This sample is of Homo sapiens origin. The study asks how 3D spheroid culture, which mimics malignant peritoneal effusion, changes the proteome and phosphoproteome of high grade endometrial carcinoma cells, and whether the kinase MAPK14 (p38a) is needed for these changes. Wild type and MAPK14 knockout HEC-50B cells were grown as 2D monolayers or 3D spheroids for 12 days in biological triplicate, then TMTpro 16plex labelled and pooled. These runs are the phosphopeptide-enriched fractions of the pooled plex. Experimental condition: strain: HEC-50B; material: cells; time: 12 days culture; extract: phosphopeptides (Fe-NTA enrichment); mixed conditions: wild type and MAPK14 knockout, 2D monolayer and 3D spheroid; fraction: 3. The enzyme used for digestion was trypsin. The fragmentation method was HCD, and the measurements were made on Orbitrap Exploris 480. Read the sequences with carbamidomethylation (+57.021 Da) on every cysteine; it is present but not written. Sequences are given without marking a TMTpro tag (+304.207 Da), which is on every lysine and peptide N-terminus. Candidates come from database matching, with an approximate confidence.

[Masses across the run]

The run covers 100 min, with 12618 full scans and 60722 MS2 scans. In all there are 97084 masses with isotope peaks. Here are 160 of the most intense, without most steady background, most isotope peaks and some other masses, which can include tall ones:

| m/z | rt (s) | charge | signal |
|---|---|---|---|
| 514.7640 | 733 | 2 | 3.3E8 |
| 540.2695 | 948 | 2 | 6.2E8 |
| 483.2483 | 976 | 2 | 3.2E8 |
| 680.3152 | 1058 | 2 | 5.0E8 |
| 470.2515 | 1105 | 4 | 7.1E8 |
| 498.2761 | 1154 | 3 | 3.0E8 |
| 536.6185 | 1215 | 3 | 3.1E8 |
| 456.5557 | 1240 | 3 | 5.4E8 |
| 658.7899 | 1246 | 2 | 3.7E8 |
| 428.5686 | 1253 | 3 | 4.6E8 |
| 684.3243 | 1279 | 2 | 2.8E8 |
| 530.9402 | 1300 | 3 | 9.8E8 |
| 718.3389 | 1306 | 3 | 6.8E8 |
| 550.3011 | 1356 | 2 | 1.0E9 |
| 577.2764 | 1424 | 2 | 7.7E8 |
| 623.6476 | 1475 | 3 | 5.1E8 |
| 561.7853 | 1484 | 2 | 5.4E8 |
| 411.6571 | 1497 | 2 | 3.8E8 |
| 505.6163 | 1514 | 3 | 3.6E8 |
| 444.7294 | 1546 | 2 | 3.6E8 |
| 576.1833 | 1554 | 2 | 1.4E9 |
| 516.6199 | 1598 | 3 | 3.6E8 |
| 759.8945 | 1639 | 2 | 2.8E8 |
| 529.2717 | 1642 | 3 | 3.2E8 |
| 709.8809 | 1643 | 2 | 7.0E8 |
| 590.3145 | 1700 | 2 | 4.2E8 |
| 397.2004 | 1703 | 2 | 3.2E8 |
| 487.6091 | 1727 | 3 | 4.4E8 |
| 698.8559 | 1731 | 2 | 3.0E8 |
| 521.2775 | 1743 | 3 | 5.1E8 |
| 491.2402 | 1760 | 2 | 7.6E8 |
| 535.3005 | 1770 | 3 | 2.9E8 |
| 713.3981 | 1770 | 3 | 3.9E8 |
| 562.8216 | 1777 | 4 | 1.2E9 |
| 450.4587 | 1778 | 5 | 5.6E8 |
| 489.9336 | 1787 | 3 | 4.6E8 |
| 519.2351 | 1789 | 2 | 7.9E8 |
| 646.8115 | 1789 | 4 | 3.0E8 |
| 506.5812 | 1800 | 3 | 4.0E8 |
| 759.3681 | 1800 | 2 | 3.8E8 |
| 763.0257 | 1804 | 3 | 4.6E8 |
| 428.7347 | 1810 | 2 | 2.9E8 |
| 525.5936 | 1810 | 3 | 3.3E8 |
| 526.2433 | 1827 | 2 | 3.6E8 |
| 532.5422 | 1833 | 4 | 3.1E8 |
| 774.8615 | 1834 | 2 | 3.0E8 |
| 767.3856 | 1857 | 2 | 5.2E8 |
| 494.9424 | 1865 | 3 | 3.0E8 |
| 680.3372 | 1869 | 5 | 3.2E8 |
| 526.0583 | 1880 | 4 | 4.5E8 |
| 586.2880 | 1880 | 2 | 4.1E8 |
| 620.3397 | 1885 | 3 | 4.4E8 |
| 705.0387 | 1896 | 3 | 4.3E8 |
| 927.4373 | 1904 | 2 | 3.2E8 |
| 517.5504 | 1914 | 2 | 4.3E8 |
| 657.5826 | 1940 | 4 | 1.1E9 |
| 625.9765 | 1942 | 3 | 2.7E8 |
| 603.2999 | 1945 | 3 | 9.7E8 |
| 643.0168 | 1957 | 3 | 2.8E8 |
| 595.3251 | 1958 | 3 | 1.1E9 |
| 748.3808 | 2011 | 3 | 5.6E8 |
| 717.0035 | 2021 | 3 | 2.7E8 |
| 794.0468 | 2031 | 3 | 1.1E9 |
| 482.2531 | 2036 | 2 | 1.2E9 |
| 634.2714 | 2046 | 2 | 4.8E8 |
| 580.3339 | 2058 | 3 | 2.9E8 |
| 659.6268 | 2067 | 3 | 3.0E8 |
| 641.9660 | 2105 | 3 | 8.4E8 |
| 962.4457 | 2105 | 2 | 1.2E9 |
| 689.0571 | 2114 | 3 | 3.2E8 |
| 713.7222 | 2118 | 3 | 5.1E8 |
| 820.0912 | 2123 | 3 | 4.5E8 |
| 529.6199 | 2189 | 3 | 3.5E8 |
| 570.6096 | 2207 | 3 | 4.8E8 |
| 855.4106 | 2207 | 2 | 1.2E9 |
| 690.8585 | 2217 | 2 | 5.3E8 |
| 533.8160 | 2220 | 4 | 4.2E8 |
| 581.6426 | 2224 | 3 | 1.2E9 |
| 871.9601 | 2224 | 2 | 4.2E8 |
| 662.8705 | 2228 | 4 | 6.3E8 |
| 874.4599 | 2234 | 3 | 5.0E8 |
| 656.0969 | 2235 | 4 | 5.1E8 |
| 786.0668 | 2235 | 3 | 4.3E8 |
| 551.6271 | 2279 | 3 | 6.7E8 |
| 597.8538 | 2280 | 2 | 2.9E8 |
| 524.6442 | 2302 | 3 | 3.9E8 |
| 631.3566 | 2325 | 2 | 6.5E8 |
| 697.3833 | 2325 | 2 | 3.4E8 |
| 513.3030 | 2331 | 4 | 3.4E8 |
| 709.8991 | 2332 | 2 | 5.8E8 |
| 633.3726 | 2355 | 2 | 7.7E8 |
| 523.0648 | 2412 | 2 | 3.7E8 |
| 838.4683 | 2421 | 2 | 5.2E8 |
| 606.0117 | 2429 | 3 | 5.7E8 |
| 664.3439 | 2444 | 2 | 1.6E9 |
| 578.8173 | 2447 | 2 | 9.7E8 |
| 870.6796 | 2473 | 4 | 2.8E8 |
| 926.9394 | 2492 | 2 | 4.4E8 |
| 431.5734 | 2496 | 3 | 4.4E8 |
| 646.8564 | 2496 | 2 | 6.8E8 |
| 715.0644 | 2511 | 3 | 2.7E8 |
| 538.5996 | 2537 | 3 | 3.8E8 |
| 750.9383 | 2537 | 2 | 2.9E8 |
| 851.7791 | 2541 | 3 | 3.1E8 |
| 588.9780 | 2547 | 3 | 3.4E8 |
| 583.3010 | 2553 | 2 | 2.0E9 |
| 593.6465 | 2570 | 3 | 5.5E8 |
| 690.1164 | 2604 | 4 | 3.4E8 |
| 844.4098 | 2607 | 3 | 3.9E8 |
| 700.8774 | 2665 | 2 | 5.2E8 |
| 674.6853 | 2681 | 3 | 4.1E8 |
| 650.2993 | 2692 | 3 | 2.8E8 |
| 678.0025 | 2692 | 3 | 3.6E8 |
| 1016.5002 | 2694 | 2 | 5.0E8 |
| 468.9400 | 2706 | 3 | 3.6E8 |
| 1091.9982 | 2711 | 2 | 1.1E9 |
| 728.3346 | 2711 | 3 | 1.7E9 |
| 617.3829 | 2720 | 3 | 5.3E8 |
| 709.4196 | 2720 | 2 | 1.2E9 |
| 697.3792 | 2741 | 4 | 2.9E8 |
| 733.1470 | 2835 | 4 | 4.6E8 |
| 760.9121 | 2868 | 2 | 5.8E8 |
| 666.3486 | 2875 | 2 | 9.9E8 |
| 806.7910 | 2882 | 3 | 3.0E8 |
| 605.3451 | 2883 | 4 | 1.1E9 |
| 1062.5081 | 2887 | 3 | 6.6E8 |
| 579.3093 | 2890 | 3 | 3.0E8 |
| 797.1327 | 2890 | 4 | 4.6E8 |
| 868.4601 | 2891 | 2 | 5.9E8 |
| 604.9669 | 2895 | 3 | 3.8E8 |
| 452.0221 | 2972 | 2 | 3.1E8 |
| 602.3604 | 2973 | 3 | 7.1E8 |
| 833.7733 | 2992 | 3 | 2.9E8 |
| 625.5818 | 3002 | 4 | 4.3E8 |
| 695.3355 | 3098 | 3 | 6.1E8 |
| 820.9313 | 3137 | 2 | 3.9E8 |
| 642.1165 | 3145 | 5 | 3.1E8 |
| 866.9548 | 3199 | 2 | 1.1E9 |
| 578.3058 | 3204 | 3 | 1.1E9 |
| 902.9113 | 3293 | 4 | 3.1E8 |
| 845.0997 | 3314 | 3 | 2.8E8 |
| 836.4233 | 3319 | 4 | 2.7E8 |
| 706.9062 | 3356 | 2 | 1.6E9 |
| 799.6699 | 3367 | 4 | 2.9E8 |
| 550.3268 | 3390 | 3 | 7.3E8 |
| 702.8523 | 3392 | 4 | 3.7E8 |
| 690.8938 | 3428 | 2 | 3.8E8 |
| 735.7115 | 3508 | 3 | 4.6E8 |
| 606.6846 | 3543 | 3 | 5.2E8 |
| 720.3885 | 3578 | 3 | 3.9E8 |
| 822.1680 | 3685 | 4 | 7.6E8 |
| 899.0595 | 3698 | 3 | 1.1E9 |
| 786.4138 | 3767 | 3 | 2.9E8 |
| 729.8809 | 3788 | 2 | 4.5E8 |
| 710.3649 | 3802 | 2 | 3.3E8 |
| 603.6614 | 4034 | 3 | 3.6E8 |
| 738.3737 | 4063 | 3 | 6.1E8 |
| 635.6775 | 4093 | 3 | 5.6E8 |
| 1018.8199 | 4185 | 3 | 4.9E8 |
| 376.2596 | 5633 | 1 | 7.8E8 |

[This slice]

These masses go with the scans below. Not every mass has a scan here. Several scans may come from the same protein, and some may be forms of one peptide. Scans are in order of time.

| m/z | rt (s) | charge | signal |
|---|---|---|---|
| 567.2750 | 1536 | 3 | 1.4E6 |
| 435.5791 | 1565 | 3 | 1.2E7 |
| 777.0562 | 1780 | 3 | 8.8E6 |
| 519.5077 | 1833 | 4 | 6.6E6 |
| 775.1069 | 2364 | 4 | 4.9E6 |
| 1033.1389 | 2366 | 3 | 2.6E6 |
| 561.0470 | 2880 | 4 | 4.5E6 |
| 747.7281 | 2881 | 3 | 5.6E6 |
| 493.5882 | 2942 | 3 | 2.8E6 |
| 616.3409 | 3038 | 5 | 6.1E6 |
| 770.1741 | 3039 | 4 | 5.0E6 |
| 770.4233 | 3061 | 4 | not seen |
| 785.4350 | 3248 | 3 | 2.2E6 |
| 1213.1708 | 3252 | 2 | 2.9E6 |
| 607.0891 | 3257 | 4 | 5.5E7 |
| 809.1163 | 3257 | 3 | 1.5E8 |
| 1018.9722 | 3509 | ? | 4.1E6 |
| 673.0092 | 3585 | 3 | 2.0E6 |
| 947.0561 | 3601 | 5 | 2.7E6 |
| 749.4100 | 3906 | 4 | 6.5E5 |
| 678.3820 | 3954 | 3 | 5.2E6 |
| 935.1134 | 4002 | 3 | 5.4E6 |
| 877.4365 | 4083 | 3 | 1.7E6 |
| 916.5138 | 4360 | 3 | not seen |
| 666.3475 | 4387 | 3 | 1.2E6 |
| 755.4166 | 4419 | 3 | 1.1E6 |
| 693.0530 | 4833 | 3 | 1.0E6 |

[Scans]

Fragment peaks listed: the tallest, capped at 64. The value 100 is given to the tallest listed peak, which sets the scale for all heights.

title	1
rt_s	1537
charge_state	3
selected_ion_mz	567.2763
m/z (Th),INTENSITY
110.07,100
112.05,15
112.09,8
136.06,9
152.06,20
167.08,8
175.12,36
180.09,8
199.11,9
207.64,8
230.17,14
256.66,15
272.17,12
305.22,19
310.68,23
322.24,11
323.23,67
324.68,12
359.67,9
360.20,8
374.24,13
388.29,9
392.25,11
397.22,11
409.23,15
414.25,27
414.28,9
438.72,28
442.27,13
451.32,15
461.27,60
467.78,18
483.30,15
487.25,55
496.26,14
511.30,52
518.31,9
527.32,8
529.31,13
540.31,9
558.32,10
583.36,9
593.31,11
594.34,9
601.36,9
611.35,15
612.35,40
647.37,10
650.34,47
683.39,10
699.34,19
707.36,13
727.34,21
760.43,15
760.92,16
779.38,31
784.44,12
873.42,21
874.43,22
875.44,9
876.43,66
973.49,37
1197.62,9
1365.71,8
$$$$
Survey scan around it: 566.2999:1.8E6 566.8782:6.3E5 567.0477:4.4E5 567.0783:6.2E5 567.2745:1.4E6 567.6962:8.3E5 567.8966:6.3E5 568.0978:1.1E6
Sequence: SS(+79.97)PAPPEGPSHPR
P(correct): 98%
Lower-ranked matches: none close
Protein: Isoform 4 of Citron Rho-interacting kinase (CIT, O14578-4) (or a close relative)
Interpreted peaks:
mz,ion
175.12,y1
272.17,y2
409.23,y3
496.26,y4
593.31,y5
650.34,y6
779.38,y7
876.43,y8
438.72,y8(2+)
973.49,y9
487.25,y9(2+)
392.25,b1
727.34,b4
461.27,b2-H3PO4
558.32,b3-H3PO4
699.34,a4
110.07,H immonium
112.09,R-NH3 immonium
305.22,tag ion

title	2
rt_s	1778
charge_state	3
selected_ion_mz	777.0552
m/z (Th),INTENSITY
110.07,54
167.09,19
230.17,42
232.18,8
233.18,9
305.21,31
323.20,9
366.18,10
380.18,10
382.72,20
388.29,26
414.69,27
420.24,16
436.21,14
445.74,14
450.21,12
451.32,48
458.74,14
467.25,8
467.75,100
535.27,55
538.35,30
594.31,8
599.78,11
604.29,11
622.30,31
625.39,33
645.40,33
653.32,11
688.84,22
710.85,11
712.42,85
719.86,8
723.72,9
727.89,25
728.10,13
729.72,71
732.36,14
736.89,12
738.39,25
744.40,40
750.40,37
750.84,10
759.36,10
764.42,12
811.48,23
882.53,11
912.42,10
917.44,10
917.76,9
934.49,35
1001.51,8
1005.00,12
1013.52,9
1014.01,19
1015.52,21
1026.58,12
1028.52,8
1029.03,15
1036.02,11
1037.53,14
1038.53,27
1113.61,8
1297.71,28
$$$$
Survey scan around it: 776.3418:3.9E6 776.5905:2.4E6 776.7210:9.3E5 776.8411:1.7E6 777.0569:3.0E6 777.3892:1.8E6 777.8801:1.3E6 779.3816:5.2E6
Sequence: TSRDTS(+79.97)PSSGSAVSSSK
P(correct): 90%
Lower-ranked matches: TSRDT(+79.97)SPSSGSAVSSSK (5%)
Protein: Periphilin-1 (PPHLN1, Q8NEY8)
Interpreted peaks (best match):
mz,ion
451.32,y1
538.35,y2
625.39,y3
712.42,y4
811.48,y5
882.53,y6
1026.58,y8
1113.61,y9
1297.71,y11
764.42,b4
382.72,b4(2+)
934.49,b6-H3PO4
467.75,b6-H3PO4(2+)
599.78,b8-H2O(2+)
710.85,b12-H3PO4(2+)
750.84,b12-H2O(2+)
744.40,parent-H3PO4(3+)
305.21,tag ion

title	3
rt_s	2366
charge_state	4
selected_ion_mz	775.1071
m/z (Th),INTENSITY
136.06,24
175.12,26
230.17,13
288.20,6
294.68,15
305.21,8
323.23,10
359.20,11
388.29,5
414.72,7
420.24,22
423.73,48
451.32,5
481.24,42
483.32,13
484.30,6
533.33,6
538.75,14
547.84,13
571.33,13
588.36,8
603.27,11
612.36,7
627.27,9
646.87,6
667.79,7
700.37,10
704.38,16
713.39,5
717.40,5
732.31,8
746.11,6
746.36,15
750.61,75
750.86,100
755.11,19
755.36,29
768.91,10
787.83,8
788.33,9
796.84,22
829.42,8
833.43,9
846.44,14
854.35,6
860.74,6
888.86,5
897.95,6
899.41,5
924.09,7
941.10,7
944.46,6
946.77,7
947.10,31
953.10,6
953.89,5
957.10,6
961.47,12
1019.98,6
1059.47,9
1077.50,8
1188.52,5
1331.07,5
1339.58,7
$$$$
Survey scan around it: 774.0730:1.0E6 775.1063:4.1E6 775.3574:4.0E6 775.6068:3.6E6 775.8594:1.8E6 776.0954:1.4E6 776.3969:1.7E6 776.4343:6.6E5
Sequence: DIKEES(+79.97)DEEEEDDEESGRLR
P(correct): 99%
Lower-ranked matches: none close
Protein: RNA-binding protein 33 (RBM33, Q96EV2)
Interpreted peaks:
mz,ion
175.12,y1
288.20,y2
588.36,y5
294.68,y5(2+)
717.40,y6
359.20,y6(2+)
846.44,y7
423.73,y7(2+)
961.47,y8
481.24,y8(2+)
538.75,y9(2+)
603.27,y10(2+)
667.79,y11(2+)
732.31,y12(2+)
796.84,y13(2+)
854.35,y14(2+)
1339.58,y19(2+)
420.24,b1
533.33,b2
483.32,b3(2+)
547.84,b4(2+)
612.36,b5(2+)
484.30,y4-NH3
571.33,y5-NH3
700.37,y6-NH3
829.42,y7-NH3
414.72,y7-H2O(2+)
1059.47,y9-NH3
1188.52,y10-NH3
787.83,y13-H2O(2+)
888.86,y15-H3PO4(2+)
1331.07,y19-NH3(2+)
646.87,b6-H3PO4(2+)
704.38,b7-H3PO4(2+)
768.91,b8-H3PO4(2+)
833.43,b9-H3PO4(2+)
897.95,b10-H3PO4(2+)
1019.98,b12-H3PO4(2+)
1077.50,b13-H3PO4(2+)
750.61,parent-H3PO4(4+)
305.21,tag ion
750.86,parent-H3PO4(4+)+i
788.33,y13-H2O(2+)+i

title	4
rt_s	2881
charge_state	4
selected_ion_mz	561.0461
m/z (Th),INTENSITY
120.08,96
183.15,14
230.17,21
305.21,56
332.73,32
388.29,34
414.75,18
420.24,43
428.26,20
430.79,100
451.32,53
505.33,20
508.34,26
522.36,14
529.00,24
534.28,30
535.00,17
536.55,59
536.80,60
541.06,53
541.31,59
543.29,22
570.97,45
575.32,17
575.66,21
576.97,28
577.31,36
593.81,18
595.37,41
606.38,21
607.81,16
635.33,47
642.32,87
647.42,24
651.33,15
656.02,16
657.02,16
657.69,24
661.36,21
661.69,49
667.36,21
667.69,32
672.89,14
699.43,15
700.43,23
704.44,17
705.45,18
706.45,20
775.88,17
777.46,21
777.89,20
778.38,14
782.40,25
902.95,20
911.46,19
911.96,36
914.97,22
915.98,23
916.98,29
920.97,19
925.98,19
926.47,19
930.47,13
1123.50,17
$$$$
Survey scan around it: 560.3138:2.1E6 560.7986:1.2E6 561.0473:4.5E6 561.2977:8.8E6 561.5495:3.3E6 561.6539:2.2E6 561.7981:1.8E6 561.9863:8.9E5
Sequence: DNTFFRES(+79.97)PVGRK
P(correct): 99%
Lower-ranked matches: none close
Protein: Periphilin-1 (PPHLN1, Q8NEY8)
Interpreted peaks:
mz,ion
451.32,y1
332.73,y3(2+)
430.79,y5(2+)
911.46,y12(2+)
420.24,b1
534.28,b2
635.33,b3
782.40,b4
543.29,b6(2+)
607.81,b7(2+)
647.42,y3-NH3
902.95,y12-NH3(2+)
642.32,b8-H3PO4(2+)
536.55,parent-H3PO4(4+)
120.08,F immonium
305.21,tag ion
536.80,parent-H3PO4(4+)+i
911.96,y12(2+)+i

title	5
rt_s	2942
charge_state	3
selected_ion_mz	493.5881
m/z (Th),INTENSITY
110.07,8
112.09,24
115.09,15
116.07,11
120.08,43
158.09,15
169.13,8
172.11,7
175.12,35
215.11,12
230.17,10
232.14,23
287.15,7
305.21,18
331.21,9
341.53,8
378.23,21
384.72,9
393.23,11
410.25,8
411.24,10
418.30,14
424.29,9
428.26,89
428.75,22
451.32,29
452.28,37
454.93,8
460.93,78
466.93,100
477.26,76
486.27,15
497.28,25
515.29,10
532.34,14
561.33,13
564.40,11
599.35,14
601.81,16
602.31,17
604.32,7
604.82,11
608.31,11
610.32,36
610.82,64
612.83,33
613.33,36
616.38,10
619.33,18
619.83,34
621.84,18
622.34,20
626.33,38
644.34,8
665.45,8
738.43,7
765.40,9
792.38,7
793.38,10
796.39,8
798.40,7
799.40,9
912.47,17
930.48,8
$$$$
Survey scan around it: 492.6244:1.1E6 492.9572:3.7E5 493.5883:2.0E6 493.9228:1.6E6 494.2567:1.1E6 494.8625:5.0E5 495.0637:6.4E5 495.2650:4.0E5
Sequence: FFRES(+79.97)PVGR
P(correct): 99%
Lower-ranked matches: none close
Protein: Periphilin-1 (PPHLN1, Q8NEY8)
Interpreted peaks:
mz,ion
175.12,y1
232.14,y2
331.21,y3
428.26,y4
452.28,b1
599.35,b2
378.23,b3(2+)
158.09,y1-NH3
215.11,y2-NH3
410.25,y4-H2O
411.24,y4-NH3
497.28,y5-H3PO4
626.33,y6-H3PO4
738.43,b3-NH3
477.26,b5-H3PO4(2+)
424.29,a1
460.93,parent-H3PO4(3+)
112.09,R-NH3 immonium
120.08,F immonium
305.21,tag ion

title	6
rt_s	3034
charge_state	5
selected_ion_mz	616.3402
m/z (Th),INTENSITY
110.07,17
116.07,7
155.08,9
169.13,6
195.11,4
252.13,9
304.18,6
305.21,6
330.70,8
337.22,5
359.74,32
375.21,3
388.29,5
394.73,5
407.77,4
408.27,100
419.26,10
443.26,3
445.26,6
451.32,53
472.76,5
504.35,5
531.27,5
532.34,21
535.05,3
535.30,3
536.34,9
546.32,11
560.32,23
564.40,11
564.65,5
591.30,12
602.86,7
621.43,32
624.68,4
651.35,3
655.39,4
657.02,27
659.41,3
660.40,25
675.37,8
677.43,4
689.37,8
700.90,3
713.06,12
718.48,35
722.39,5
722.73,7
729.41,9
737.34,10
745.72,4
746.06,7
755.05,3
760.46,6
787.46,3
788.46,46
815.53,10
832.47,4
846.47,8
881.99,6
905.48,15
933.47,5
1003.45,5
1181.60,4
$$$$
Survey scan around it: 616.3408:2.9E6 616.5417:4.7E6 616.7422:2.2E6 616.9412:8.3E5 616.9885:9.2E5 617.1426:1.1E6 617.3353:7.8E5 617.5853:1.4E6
Sequence: GGLQQPPHLPAGPHAHS(+79.97)PVPPGIK
P(correct): 99%
Lower-ranked matches: none close
Protein: RNA-binding protein 33 (RBM33, Q96EV2)
Interpreted peaks:
mz,ion
451.32,y1
564.40,y2
621.43,y3
718.48,y4
359.74,y4(2+)
815.53,y5
408.27,y5(2+)
419.26,b2
532.34,b3
660.40,b4
788.46,b5
560.32,b8(2+)
700.90,b11(2+)
729.41,b12(2+)
846.47,b14(2+)
564.65,b14(3+)
881.99,b15(2+)
755.05,b19(3+)
504.35,a3
760.46,a5
155.08,int GP
195.11,int PP
252.13,int PPG
445.26,int PPHL
531.27,int PAGPHA
110.07,H immonium
305.21,tag ion

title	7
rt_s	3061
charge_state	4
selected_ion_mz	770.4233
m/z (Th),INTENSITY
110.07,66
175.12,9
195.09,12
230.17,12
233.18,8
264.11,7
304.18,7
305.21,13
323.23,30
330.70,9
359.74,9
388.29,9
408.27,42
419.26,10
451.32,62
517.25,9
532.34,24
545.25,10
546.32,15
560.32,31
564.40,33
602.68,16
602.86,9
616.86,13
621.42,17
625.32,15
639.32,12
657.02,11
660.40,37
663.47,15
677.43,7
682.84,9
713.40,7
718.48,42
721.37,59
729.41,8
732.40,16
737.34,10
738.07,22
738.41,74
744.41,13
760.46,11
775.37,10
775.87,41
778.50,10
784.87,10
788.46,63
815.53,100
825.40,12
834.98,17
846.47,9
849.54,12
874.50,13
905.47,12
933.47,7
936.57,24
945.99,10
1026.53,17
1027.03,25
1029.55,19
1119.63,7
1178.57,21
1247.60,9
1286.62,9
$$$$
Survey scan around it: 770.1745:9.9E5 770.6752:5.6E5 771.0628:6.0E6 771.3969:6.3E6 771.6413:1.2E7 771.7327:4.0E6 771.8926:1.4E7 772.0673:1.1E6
Sequence: GGLQQPPHLPAGPHAHS(+79.97)PVPPGIK with an M+1 precursor
P(correct): 99%
Lower-ranked matches: none close
Protein: RNA-binding protein 33 (RBM33, Q96EV2)
Interpreted peaks:
mz,ion
451.32,y1
564.40,y2
621.42,y3
718.48,y4
359.74,y4(2+)
815.53,y5
408.27,y5(2+)
419.26,b2
532.34,b3
660.40,b4
788.46,b5
1119.63,b8
560.32,b8(2+)
616.86,b9(2+)
729.41,b12(2+)
846.47,b14(2+)
874.50,y15-H3PO4(2+)
760.46,a5
110.07,H immonium
305.21,tag ion

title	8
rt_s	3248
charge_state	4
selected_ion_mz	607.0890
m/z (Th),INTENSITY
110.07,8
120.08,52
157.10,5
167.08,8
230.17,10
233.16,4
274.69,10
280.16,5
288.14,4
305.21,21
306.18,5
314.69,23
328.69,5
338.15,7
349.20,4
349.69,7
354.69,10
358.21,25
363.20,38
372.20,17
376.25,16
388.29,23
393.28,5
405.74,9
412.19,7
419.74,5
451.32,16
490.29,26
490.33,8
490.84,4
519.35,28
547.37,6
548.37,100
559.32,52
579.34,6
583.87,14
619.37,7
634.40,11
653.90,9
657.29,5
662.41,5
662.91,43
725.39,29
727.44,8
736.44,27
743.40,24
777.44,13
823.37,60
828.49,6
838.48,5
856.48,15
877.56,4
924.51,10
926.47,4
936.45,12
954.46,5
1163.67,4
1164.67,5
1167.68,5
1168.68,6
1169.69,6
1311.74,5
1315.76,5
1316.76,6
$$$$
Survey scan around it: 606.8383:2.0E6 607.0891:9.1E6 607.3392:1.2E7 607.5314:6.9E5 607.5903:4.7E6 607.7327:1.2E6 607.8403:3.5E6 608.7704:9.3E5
Sequence: ANS(+79.97)PSLFGTEGKPK
P(correct): 99%
Lower-ranked matches: none close
Protein: SH3 domain-containing kinase-binding protein 1 (SH3KBP1, Q96B97)
Interpreted peaks:
mz,ion
451.32,y1
548.37,y2
274.69,y2(2+)
490.84,y3(2+)
519.35,y4(2+)
583.87,y5(2+)
634.40,y6(2+)
662.91,y7(2+)
736.44,y8(2+)
376.25,b1
490.29,b2
657.29,b3
954.46,b6
653.90,y7-H2O(2+)
727.44,y8-H2O(2+)
559.32,b3-H3PO4
743.40,b5-H3PO4
823.37,b5-H2O
856.48,b6-H3PO4
936.45,b6-H2O
926.47,a6
490.33,int GK
619.37,int EGK
120.08,F immonium
305.21,tag ion

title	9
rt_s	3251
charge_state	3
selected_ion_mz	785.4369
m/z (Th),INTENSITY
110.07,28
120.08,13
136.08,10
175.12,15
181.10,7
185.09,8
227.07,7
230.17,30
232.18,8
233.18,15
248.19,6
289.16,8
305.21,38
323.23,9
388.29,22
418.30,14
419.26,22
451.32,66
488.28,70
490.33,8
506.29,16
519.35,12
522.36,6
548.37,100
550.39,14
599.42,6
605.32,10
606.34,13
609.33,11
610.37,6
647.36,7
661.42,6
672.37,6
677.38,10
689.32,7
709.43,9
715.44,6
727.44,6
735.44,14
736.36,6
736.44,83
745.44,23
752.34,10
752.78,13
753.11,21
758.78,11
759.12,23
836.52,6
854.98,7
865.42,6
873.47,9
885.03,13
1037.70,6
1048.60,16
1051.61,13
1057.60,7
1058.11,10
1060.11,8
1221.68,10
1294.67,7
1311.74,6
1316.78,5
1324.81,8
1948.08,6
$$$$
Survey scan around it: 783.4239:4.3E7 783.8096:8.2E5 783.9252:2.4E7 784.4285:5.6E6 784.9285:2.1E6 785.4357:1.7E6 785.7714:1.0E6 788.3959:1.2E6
Relative to scan 8, the neutral mass is about 71.04 Da lighter. Shared peaks include that scan's y1, y2, y4(2+) and y8(2+). Moved by the same mass: scan 8's b2 to 419.26 (b1 here).
Sequence: NS(+79.97)PSLFGTEGKPK
P(correct): 98%
Lower-ranked matches: none close
Protein: SH3 domain-containing kinase-binding protein 1 (SH3KBP1, Q96B97)
Interpreted peaks:
mz,ion
451.32,y1
548.37,y2
1037.70,y4
519.35,y4(2+)
1324.81,y7
736.44,y8(2+)
885.03,y11(2+)
419.26,b1
727.44,y8-H2O(2+)
488.28,b2-H3PO4
672.37,b4-H3PO4
752.34,b4-H2O
865.42,b5-H2O
854.98,b11-H3PO4(2+)
752.78,parent-H3PO4(3+)
185.09,int PS
490.33,int GK
120.08,F immonium
305.21,tag ion
753.11,parent-H3PO4(3+)+i

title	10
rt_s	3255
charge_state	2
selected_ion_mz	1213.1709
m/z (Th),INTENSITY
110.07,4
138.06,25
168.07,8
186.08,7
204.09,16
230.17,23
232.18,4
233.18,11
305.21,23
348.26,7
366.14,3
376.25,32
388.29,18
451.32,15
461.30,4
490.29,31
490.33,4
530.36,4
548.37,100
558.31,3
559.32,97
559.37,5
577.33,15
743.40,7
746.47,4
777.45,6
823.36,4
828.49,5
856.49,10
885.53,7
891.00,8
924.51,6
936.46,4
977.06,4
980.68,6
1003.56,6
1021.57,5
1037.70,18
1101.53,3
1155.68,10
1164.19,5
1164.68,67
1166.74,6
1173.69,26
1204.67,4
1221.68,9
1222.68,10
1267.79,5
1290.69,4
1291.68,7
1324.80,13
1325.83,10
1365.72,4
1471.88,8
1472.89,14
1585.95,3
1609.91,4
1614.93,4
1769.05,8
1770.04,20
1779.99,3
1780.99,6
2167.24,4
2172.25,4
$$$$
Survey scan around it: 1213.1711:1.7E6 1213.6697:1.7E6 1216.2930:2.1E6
The same neutral mass as scan 8, in a different charge state and at about the same time. Recurring here: scan 8's b1, b2, y1 and y2.
Sequence: ANS(+79.97)PSLFGTEGKPK
P(correct): 98%
Lower-ranked matches: none close
Protein: SH3 domain-containing kinase-binding protein 1 (SH3KBP1, Q96B97)
Interpreted peaks:
mz,ion
451.32,y1
548.37,y2
980.68,y3
1037.70,y4
1166.74,y5
1267.79,y6
1324.80,y7
1471.88,y8
1769.05,y11
376.25,b1
490.29,b2
1101.53,b7
530.36,y2-H2O
559.32,b3-H3PO4
743.40,b5-H3PO4
856.49,b6-H3PO4
936.46,b6-H2O
1003.56,b7-H3PO4
1779.99,b12-H3PO4
348.26,a1
1164.19,parent-H3PO4(2+)
1204.67,parent-NH3(2+)
490.33,int GK
305.21,tag ion
1780.99,b12-H3PO4+i

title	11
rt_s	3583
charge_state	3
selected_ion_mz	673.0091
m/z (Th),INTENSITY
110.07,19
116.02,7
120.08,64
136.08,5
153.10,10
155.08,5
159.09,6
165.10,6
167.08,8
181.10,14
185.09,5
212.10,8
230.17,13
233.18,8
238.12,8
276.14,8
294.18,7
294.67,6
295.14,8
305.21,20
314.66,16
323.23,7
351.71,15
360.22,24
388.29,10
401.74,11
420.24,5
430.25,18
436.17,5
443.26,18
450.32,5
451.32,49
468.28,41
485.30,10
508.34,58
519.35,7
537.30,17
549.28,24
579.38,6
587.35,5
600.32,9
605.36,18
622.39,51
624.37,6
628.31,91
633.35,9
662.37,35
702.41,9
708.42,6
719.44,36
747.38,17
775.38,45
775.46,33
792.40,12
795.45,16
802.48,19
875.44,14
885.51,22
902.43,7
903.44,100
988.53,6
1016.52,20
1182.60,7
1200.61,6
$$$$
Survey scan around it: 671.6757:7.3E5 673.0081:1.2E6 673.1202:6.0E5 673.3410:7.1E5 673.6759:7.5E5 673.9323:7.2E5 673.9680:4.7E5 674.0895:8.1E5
Sequence: YCFQITT(+79.97)PNGK
P(correct): 95%
Lower-ranked matches: none close
Protein: DCC-interacting protein 13-beta (APPL2, Q8NEU8)
Interpreted peaks:
mz,ion
451.32,y1
508.34,y2
622.39,y3
719.44,y4
360.22,y4(2+)
468.28,b1
628.31,b2
775.38,b3
903.44,b4
1016.52,b5
605.36,y3-NH3
702.41,y4-NH3
351.71,y4-NH3(2+)
802.48,y5-H3PO4
401.74,y5-H3PO4(2+)
549.28,y7-NH3(2+)
1200.61,b7-H3PO4
600.32,a2
747.38,a3
875.44,a4
988.53,a5
212.10,int PN
276.14,int FQ
436.17,int CFQ
120.08,F immonium
136.08,Y immonium
305.21,tag ion

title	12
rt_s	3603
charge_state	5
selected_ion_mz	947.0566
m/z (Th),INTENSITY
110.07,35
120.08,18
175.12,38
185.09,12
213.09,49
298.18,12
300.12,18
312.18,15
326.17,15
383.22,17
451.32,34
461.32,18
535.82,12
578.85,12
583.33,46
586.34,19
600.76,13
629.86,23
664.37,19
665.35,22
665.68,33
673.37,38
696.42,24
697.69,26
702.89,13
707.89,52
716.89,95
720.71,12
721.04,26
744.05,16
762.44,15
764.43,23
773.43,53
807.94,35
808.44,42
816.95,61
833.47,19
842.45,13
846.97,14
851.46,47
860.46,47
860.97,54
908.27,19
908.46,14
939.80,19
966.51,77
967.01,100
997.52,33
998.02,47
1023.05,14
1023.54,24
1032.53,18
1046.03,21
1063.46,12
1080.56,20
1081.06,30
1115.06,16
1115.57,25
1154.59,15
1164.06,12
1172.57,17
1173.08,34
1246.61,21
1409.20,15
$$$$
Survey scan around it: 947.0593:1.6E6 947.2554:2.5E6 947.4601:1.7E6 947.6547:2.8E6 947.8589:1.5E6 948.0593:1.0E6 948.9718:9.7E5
Sequence: RPPSQSLTSSSLSSPDIFDS(+79.97)PS(+79.97)PEEDKEEHISLAHR
P(correct): 99%
Lower-ranked matches: none close
Protein: SH3 domain-containing kinase-binding protein 1 (SH3KBP1, Q96B97)
Interpreted peaks:
mz,ion
175.12,y1
312.18,y2
383.22,y3
583.33,y5
696.42,y6
833.47,y7
762.44,y10(2+)
997.52,y14(2+)
665.35,y14(3+)
461.32,b1
535.82,b7(2+)
586.34,b8(2+)
629.86,b9(2+)
673.37,b10(2+)
716.89,b11(2+)
773.43,b12(2+)
816.95,b13(2+)
860.46,b14(2+)
966.51,b16(2+)
1023.05,b17(2+)
1080.56,y16-H3PO4(2+)
1164.06,y17-H3PO4(2+)
664.37,b10-H2O(2+)
707.89,b11-H2O(2+)
764.43,b12-H2O(2+)
807.94,b13-H2O(2+)
851.46,b14-H2O(2+)
185.09,int PS
213.09,int PD
300.12,int SPD
326.17,int PDI
110.07,H immonium
120.08,F immonium
665.68,y14(3+)+i
808.44,b13-H2O(2+)+i
860.97,b14(2+)+i
967.01,b16(2+)+i
998.02,y14(2+)+i
1023.54,b17(2+)+i
1081.06,y16-H3PO4(2+)+i

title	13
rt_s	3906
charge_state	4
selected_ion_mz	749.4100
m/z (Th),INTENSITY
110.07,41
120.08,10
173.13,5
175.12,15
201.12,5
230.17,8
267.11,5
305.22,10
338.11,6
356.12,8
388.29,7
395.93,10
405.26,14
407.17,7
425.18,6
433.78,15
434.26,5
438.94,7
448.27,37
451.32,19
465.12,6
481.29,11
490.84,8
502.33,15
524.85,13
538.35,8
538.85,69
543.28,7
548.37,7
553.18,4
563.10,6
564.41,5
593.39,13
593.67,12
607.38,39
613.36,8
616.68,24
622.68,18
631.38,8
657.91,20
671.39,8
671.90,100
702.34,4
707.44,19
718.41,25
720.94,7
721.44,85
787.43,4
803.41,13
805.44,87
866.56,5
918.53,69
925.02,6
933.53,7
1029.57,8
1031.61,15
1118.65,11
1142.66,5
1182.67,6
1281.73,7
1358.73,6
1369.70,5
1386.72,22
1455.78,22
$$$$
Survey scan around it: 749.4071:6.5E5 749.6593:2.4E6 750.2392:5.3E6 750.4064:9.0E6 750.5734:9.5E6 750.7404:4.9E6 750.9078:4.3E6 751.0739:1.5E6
Sequence: EKPLHEVPS(+79.97)GNSLLSSETILR
P(correct): 90%
Lower-ranked matches: EKPLHEVPSGNS(+79.97)LLSSETILR (5%)
Protein: SH3 domain-containing kinase-binding protein 1 (SH3KBP1, Q96B97)
Interpreted peaks (best match):
mz,ion
175.12,y1
502.33,y4
631.38,y5
718.41,y6
805.44,y7
918.53,y8
1031.61,y9
1118.65,y10
434.26,b1
866.56,b2
433.78,b2(2+)
538.85,b4(2+)
607.38,b5(2+)
405.26,b5(3+)
671.90,b6(2+)
448.27,b6(3+)
721.44,b7(2+)
481.29,b7(3+)
787.43,y7-H2O
1358.73,y13-H3PO4
1455.78,y14-H3PO4
933.53,b12-H3PO4(2+)
173.13,int SL-CO
201.12,int SL
267.11,int HE
110.07,H immonium
305.22,tag ion

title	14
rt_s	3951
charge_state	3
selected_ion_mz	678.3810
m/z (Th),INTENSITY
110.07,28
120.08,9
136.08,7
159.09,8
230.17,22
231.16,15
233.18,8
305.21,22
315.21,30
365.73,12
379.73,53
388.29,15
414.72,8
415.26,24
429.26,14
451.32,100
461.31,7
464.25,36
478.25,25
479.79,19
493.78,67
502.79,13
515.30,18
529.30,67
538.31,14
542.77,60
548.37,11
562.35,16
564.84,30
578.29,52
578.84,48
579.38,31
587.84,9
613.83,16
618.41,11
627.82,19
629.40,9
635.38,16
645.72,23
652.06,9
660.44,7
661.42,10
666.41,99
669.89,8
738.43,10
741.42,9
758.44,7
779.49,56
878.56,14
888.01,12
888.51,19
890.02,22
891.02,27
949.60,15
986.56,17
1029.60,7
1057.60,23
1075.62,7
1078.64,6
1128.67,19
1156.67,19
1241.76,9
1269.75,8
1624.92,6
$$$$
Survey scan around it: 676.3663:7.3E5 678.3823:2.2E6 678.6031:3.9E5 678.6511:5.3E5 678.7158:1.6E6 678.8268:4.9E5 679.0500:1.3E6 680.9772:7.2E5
Sequence: RVS(+79.97)EVEAVLSQK
P(correct): 99%
Lower-ranked matches: none close
Protein: Isoform 4 of Citron Rho-interacting kinase (CIT, O14578-4) (or a close relative)
Interpreted peaks:
mz,ion
451.32,y1
579.38,y2
666.41,y3
779.49,y4
878.56,y5
949.60,y6
1078.64,y7
461.31,b1
231.16,b1(2+)
478.25,b5(2+)
542.77,b6(2+)
578.29,b7(2+)
627.82,b8(2+)
562.35,y2-NH3
629.40,b3-H3PO4
315.21,b3-H3PO4(2+)
758.44,b4-H3PO4
379.73,b4-H3PO4(2+)
429.26,b5-H3PO4(2+)
986.56,b6-H3PO4
493.78,b6-H3PO4(2+)
1057.60,b7-H3PO4
529.30,b7-H3PO4(2+)
1156.67,b8-H3PO4
578.84,b8-H3PO4(2+)
1269.75,b9-H3PO4
635.38,b9-H3PO4(2+)
645.72,parent-H3PO4(3+)
305.21,tag ion

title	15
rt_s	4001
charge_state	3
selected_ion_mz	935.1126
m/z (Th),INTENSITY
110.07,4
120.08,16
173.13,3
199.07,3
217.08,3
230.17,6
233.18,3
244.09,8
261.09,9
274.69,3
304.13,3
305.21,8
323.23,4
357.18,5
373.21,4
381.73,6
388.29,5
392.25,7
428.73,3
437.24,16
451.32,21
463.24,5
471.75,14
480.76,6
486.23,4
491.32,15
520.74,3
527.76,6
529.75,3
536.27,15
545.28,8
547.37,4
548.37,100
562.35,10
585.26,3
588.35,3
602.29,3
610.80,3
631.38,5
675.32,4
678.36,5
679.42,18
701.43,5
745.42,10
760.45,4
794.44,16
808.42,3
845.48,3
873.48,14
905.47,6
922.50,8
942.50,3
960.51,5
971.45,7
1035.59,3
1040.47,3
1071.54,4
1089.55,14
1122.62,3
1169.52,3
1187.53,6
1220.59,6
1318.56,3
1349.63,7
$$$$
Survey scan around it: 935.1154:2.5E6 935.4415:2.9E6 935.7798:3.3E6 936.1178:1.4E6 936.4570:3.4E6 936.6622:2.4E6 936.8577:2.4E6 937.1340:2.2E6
Sequence: SVAS(+79.97)NQSEMEFSSLQDMPK
P(correct): 99%
Lower-ranked matches: none close
Protein: Cell cycle and apoptosis regulator protein 2 (CCAR2, Q8N163)
Interpreted peaks:
mz,ion
451.32,y1
548.37,y2
274.69,y2(2+)
679.42,y3
794.44,y4
922.50,y5
1035.59,y6
1122.62,y7
392.25,b1
491.32,b2
562.35,b3
971.45,b6
1187.53,b8
1318.56,b9
905.47,y5-NH3
631.38,b4-H3PO4
745.42,b5-H3PO4
873.48,b6-H3PO4
960.51,b7-H3PO4
1040.47,b7-H2O
1089.55,b8-H3PO4
1169.52,b8-H2O
1220.59,b9-H3PO4
1349.63,b10-H3PO4
199.07,int SE-H2O
217.08,int SE
244.09,int QD
261.09,int EM
357.18,int LQD
120.08,F immonium
305.21,tag ion

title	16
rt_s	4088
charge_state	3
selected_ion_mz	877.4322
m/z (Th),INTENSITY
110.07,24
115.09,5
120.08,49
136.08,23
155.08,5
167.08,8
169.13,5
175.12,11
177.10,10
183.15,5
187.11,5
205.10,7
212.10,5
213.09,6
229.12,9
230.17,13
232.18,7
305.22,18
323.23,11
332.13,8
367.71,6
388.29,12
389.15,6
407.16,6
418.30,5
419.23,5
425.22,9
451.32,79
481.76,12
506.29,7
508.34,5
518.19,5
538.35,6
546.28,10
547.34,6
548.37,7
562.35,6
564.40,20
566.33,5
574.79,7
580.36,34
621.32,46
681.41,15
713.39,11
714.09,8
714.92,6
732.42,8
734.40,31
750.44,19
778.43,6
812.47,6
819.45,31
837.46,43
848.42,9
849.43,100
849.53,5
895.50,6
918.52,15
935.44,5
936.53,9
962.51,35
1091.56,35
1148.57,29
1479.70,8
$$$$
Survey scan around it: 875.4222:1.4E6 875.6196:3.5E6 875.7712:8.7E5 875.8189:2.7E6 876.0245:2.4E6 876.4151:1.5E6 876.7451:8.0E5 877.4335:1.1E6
Sequence: SNDIDLEGFDSVVSS(+79.97)TEK
P(correct): 95%
Lower-ranked matches: none close
Protein: SH3 domain-containing kinase-binding protein 1 (SH3KBP1, Q96B97)
Interpreted peaks:
mz,ion
451.32,y1
580.36,y2
681.41,y3
935.44,y5
506.29,b2
621.32,b3
734.40,b4
849.43,b5
962.51,b6
1091.56,b7
1148.57,b8
562.35,y2-H2O
750.44,y4-H3PO4
837.46,y5-H3PO4
419.23,y5-H3PO4(2+)
936.53,y6-H3PO4
1479.70,b11-H2O
177.10,int GF-CO
187.11,int SV
205.10,int GF
229.12,int DI
407.16,int GFDS
120.08,F immonium
305.22,tag ion

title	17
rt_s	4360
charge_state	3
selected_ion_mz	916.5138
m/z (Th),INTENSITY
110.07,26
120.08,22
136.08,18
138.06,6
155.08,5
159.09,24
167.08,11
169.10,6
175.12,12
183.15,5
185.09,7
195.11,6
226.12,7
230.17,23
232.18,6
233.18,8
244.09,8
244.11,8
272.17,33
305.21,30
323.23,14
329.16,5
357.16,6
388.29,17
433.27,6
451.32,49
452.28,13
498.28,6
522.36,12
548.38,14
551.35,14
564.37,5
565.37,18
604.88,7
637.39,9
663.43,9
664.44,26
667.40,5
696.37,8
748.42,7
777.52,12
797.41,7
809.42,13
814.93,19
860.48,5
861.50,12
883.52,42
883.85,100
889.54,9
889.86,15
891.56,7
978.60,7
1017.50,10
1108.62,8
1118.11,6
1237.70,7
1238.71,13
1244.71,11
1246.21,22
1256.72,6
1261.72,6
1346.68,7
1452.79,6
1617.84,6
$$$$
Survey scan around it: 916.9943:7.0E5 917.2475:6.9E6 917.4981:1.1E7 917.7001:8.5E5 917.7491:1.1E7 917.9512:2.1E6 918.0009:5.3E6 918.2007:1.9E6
Sequence: unassigned

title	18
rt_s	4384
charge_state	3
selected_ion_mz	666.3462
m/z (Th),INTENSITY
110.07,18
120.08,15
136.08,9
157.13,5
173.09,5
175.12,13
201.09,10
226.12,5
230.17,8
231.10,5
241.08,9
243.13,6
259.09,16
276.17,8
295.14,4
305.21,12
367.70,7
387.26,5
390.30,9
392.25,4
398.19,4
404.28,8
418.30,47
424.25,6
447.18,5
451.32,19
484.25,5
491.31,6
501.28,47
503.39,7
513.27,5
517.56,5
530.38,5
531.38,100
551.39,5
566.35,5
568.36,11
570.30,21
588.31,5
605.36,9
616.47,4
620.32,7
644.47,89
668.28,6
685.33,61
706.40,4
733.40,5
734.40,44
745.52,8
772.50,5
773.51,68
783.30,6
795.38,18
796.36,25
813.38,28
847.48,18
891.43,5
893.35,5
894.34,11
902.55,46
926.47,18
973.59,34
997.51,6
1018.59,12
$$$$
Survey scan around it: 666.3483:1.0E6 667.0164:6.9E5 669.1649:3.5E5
Sequence: LLLEEALQDS(+79.97)PQTR
P(correct): 99%
Lower-ranked matches: none close
Protein: DCC-interacting protein 13-beta (APPL2, Q8NEU8)
Interpreted peaks:
mz,ion
175.12,y1
276.17,y2
501.28,y4
783.30,y6
418.30,b1
531.38,b2
644.47,b3
773.51,b4
902.55,b5
973.59,b6
484.25,y4-NH3
570.30,y5-H3PO4
685.33,y6-H3PO4
813.38,y7-H3PO4
893.35,y7-H2O
894.34,y7-NH3
447.18,y7-H2O(2+)
926.47,y8-H3PO4
997.51,y9-H3PO4
390.30,a1
503.39,a2
616.47,a3
745.52,a4
173.09,int EA-CO
201.09,int EA
226.12,int PQ
231.10,int EE-CO
241.08,int EE-H2O
243.13,int LE
259.09,int EE
305.21,tag ion

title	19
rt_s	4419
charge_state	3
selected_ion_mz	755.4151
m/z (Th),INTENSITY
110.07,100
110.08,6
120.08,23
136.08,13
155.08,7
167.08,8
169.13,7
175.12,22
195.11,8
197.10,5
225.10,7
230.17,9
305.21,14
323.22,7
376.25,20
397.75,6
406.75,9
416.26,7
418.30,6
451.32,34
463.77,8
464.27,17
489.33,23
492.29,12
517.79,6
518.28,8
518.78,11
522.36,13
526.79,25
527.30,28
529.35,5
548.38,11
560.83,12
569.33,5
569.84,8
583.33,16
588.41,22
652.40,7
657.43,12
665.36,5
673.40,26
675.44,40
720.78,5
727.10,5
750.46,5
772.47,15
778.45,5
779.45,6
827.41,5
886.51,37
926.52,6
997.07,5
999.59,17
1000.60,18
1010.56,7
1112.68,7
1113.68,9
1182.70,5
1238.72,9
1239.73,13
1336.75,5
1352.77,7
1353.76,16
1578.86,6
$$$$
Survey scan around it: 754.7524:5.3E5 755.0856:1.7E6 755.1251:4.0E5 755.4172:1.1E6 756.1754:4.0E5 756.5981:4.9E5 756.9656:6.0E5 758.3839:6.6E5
Sequence: ALVSHNGS(+79.97)LINVGSLLQR with an M+2 precursor
P(correct): 99%
Lower-ranked matches: none close
Protein: Cell cycle and apoptosis regulator protein 2 (CCAR2, Q8N163)
Interpreted peaks:
mz,ion
175.12,y1
416.26,y3
529.35,y4
673.40,y6
772.47,y7
886.51,y8
999.59,y9
1112.68,y10
376.25,b1
489.33,b2
588.41,b3
675.44,b4
406.75,b5(2+)
463.77,b6(2+)
492.29,b7(2+)
1238.72,y12-H3PO4
1352.77,y13-H3PO4
657.43,b4-H2O
397.75,b5-H2O(2+)
526.79,b8-H3PO4(2+)
583.33,b9-H3PO4(2+)
197.10,int SH-CO
225.10,int SH
110.07,H immonium
305.21,tag ion
464.27,b6(2+)+i
527.30,b8-H3PO4(2+)+i
1113.68,y10+i
1239.73,y12-H3PO4+i
1353.76,y13-H3PO4+i

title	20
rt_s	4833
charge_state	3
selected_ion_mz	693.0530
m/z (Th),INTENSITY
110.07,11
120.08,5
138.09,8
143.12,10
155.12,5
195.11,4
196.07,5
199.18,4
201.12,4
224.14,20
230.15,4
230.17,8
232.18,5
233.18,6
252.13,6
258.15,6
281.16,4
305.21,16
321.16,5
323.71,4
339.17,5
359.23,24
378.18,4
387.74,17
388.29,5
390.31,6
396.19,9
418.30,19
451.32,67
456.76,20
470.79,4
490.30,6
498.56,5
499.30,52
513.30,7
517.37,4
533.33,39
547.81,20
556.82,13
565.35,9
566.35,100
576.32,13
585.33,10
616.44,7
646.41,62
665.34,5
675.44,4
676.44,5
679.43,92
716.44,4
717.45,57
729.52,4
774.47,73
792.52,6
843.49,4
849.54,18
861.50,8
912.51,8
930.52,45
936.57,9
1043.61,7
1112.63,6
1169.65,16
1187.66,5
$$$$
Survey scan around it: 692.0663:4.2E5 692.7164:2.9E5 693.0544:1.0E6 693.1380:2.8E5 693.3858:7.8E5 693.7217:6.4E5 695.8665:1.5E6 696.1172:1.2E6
Sequence: IDLAGSS(+79.97)LSGILDK
P(correct): 95%
Lower-ranked matches: none close
Protein: SH3 domain-containing kinase-binding protein 1 (SH3KBP1, Q96B97)
Interpreted peaks:
mz,ion
451.32,y1
566.35,y2
679.43,y3
792.52,y4
849.54,y5
936.57,y6
418.30,b1
533.33,b2
646.41,b3
717.45,b4
774.47,b5
861.50,b6
843.49,b6-H2O
930.52,b7-H3PO4
1043.61,b8-H3PO4
1187.66,b10-H3PO4
390.31,a1
201.12,int LS
258.15,int LSG
305.21,tag ion

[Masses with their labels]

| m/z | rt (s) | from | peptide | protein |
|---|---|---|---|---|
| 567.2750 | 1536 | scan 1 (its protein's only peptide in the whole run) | SS(+79.97)PAPPEGPSHPR | CIT (or a close relative) (rests on one peptide) |
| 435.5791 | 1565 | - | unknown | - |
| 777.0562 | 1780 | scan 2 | TSRDTS(+79.97)PSSGSAVSSSK (site uncertain) | PPHLN1 |
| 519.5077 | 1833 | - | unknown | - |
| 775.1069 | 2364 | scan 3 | DIKEES(+79.97)DEEEEDDEESGRLR | RBM33 |
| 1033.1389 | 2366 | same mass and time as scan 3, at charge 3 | DIKEES(+79.97)DEEEEDDEESGRLR | RBM33 |
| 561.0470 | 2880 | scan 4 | DNTFFRES(+79.97)PVGRK | PPHLN1 |
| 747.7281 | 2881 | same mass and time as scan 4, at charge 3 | DNTFFRES(+79.97)PVGRK | PPHLN1 |
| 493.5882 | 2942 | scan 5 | FFRES(+79.97)PVGR | PPHLN1 |
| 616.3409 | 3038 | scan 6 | GGLQQPPHLPAGPHAHS(+79.97)PVPPGIK | RBM33 |
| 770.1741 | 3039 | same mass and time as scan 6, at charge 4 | GGLQQPPHLPAGPHAHS(+79.97)PVPPGIK | RBM33 |
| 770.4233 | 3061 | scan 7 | GGLQQPPHLPAGPHAHS(+79.97)PVPPGIK with an M+1 precursor | RBM33 |
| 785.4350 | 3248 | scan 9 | NS(+79.97)PSLFGTEGKPK | SH3KBP1 |
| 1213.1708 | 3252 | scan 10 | ANS(+79.97)PSLFGTEGKPK | SH3KBP1 |
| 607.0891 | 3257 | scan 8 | ANS(+79.97)PSLFGTEGKPK | SH3KBP1 |
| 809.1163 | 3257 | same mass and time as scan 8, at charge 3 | ANS(+79.97)PSLFGTEGKPK | SH3KBP1 |
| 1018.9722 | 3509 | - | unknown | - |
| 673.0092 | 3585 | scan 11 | YCFQITT(+79.97)PNGK | APPL2 |
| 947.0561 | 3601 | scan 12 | RPPSQSLTSSSLSSPDIFDS(+79.97)PS(+79.97)PEEDKEEHISLAHR | SH3KBP1 |
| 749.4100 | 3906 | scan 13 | EKPLHEVPS(+79.97)GNSLLSSETILR (site uncertain) | SH3KBP1 |
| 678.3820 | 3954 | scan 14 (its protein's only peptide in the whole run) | RVS(+79.97)EVEAVLSQK | CIT (or a close relative) (rests on one peptide) |
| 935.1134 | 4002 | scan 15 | SVAS(+79.97)NQSEMEFSSLQDMPK | CCAR2 |
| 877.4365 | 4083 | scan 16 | SNDIDLEGFDSVVSS(+79.97)TEK | SH3KBP1 |
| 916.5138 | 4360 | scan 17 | unknown | - |
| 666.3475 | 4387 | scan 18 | LLLEEALQDS(+79.97)PQTR | APPL2 |
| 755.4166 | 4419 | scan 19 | ALVSHNGS(+79.97)LINVGSLLQR with an M+2 precursor | CCAR2 |
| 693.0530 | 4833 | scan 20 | IDLAGSS(+79.97)LSGILDK | SH3KBP1 |

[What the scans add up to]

- Scans 1 and 14: 2 peptides of Isoform 4 of Citron Rho-interacting kinase (CIT, O14578-4). These scans cover residues 478-489 and 1981-1993 of its 2069 residues. Each could also come from a close relative.
- Scans 2, 4 and 5: 3 peptides of Periphilin-1 (PPHLN1, Q8NEY8). These scans cover residues 126-138 and 200-216 of its 458 residues.
- Scans 3, 6 and 7: 2 peptides of RNA-binding protein 33 (RBM33, Q96EV2). These scans cover residues 200-219 and 1029-1052 of its 1170 residues.
- Scans 8, 9, 10, 12, 13, 16 and 20: 6 peptides of SH3 domain-containing kinase-binding protein 1 (SH3KBP1, Q96B97). These scans cover residues 71-91, 439-452, 458-475, 490-525 and 585-598 of its 665 residues.
- Scans 11 and 18: 2 peptides of DCC-interacting protein 13-beta (APPL2, Q8NEU8). These scans cover residues 7-20 and 340-350 of its 664 residues.
- Scans 15 and 19: 2 peptides of Cell cycle and apoptosis regulator protein 2 (CCAR2, Q8N163). These scans cover residues 675-693 and 801-818 of its 923 residues.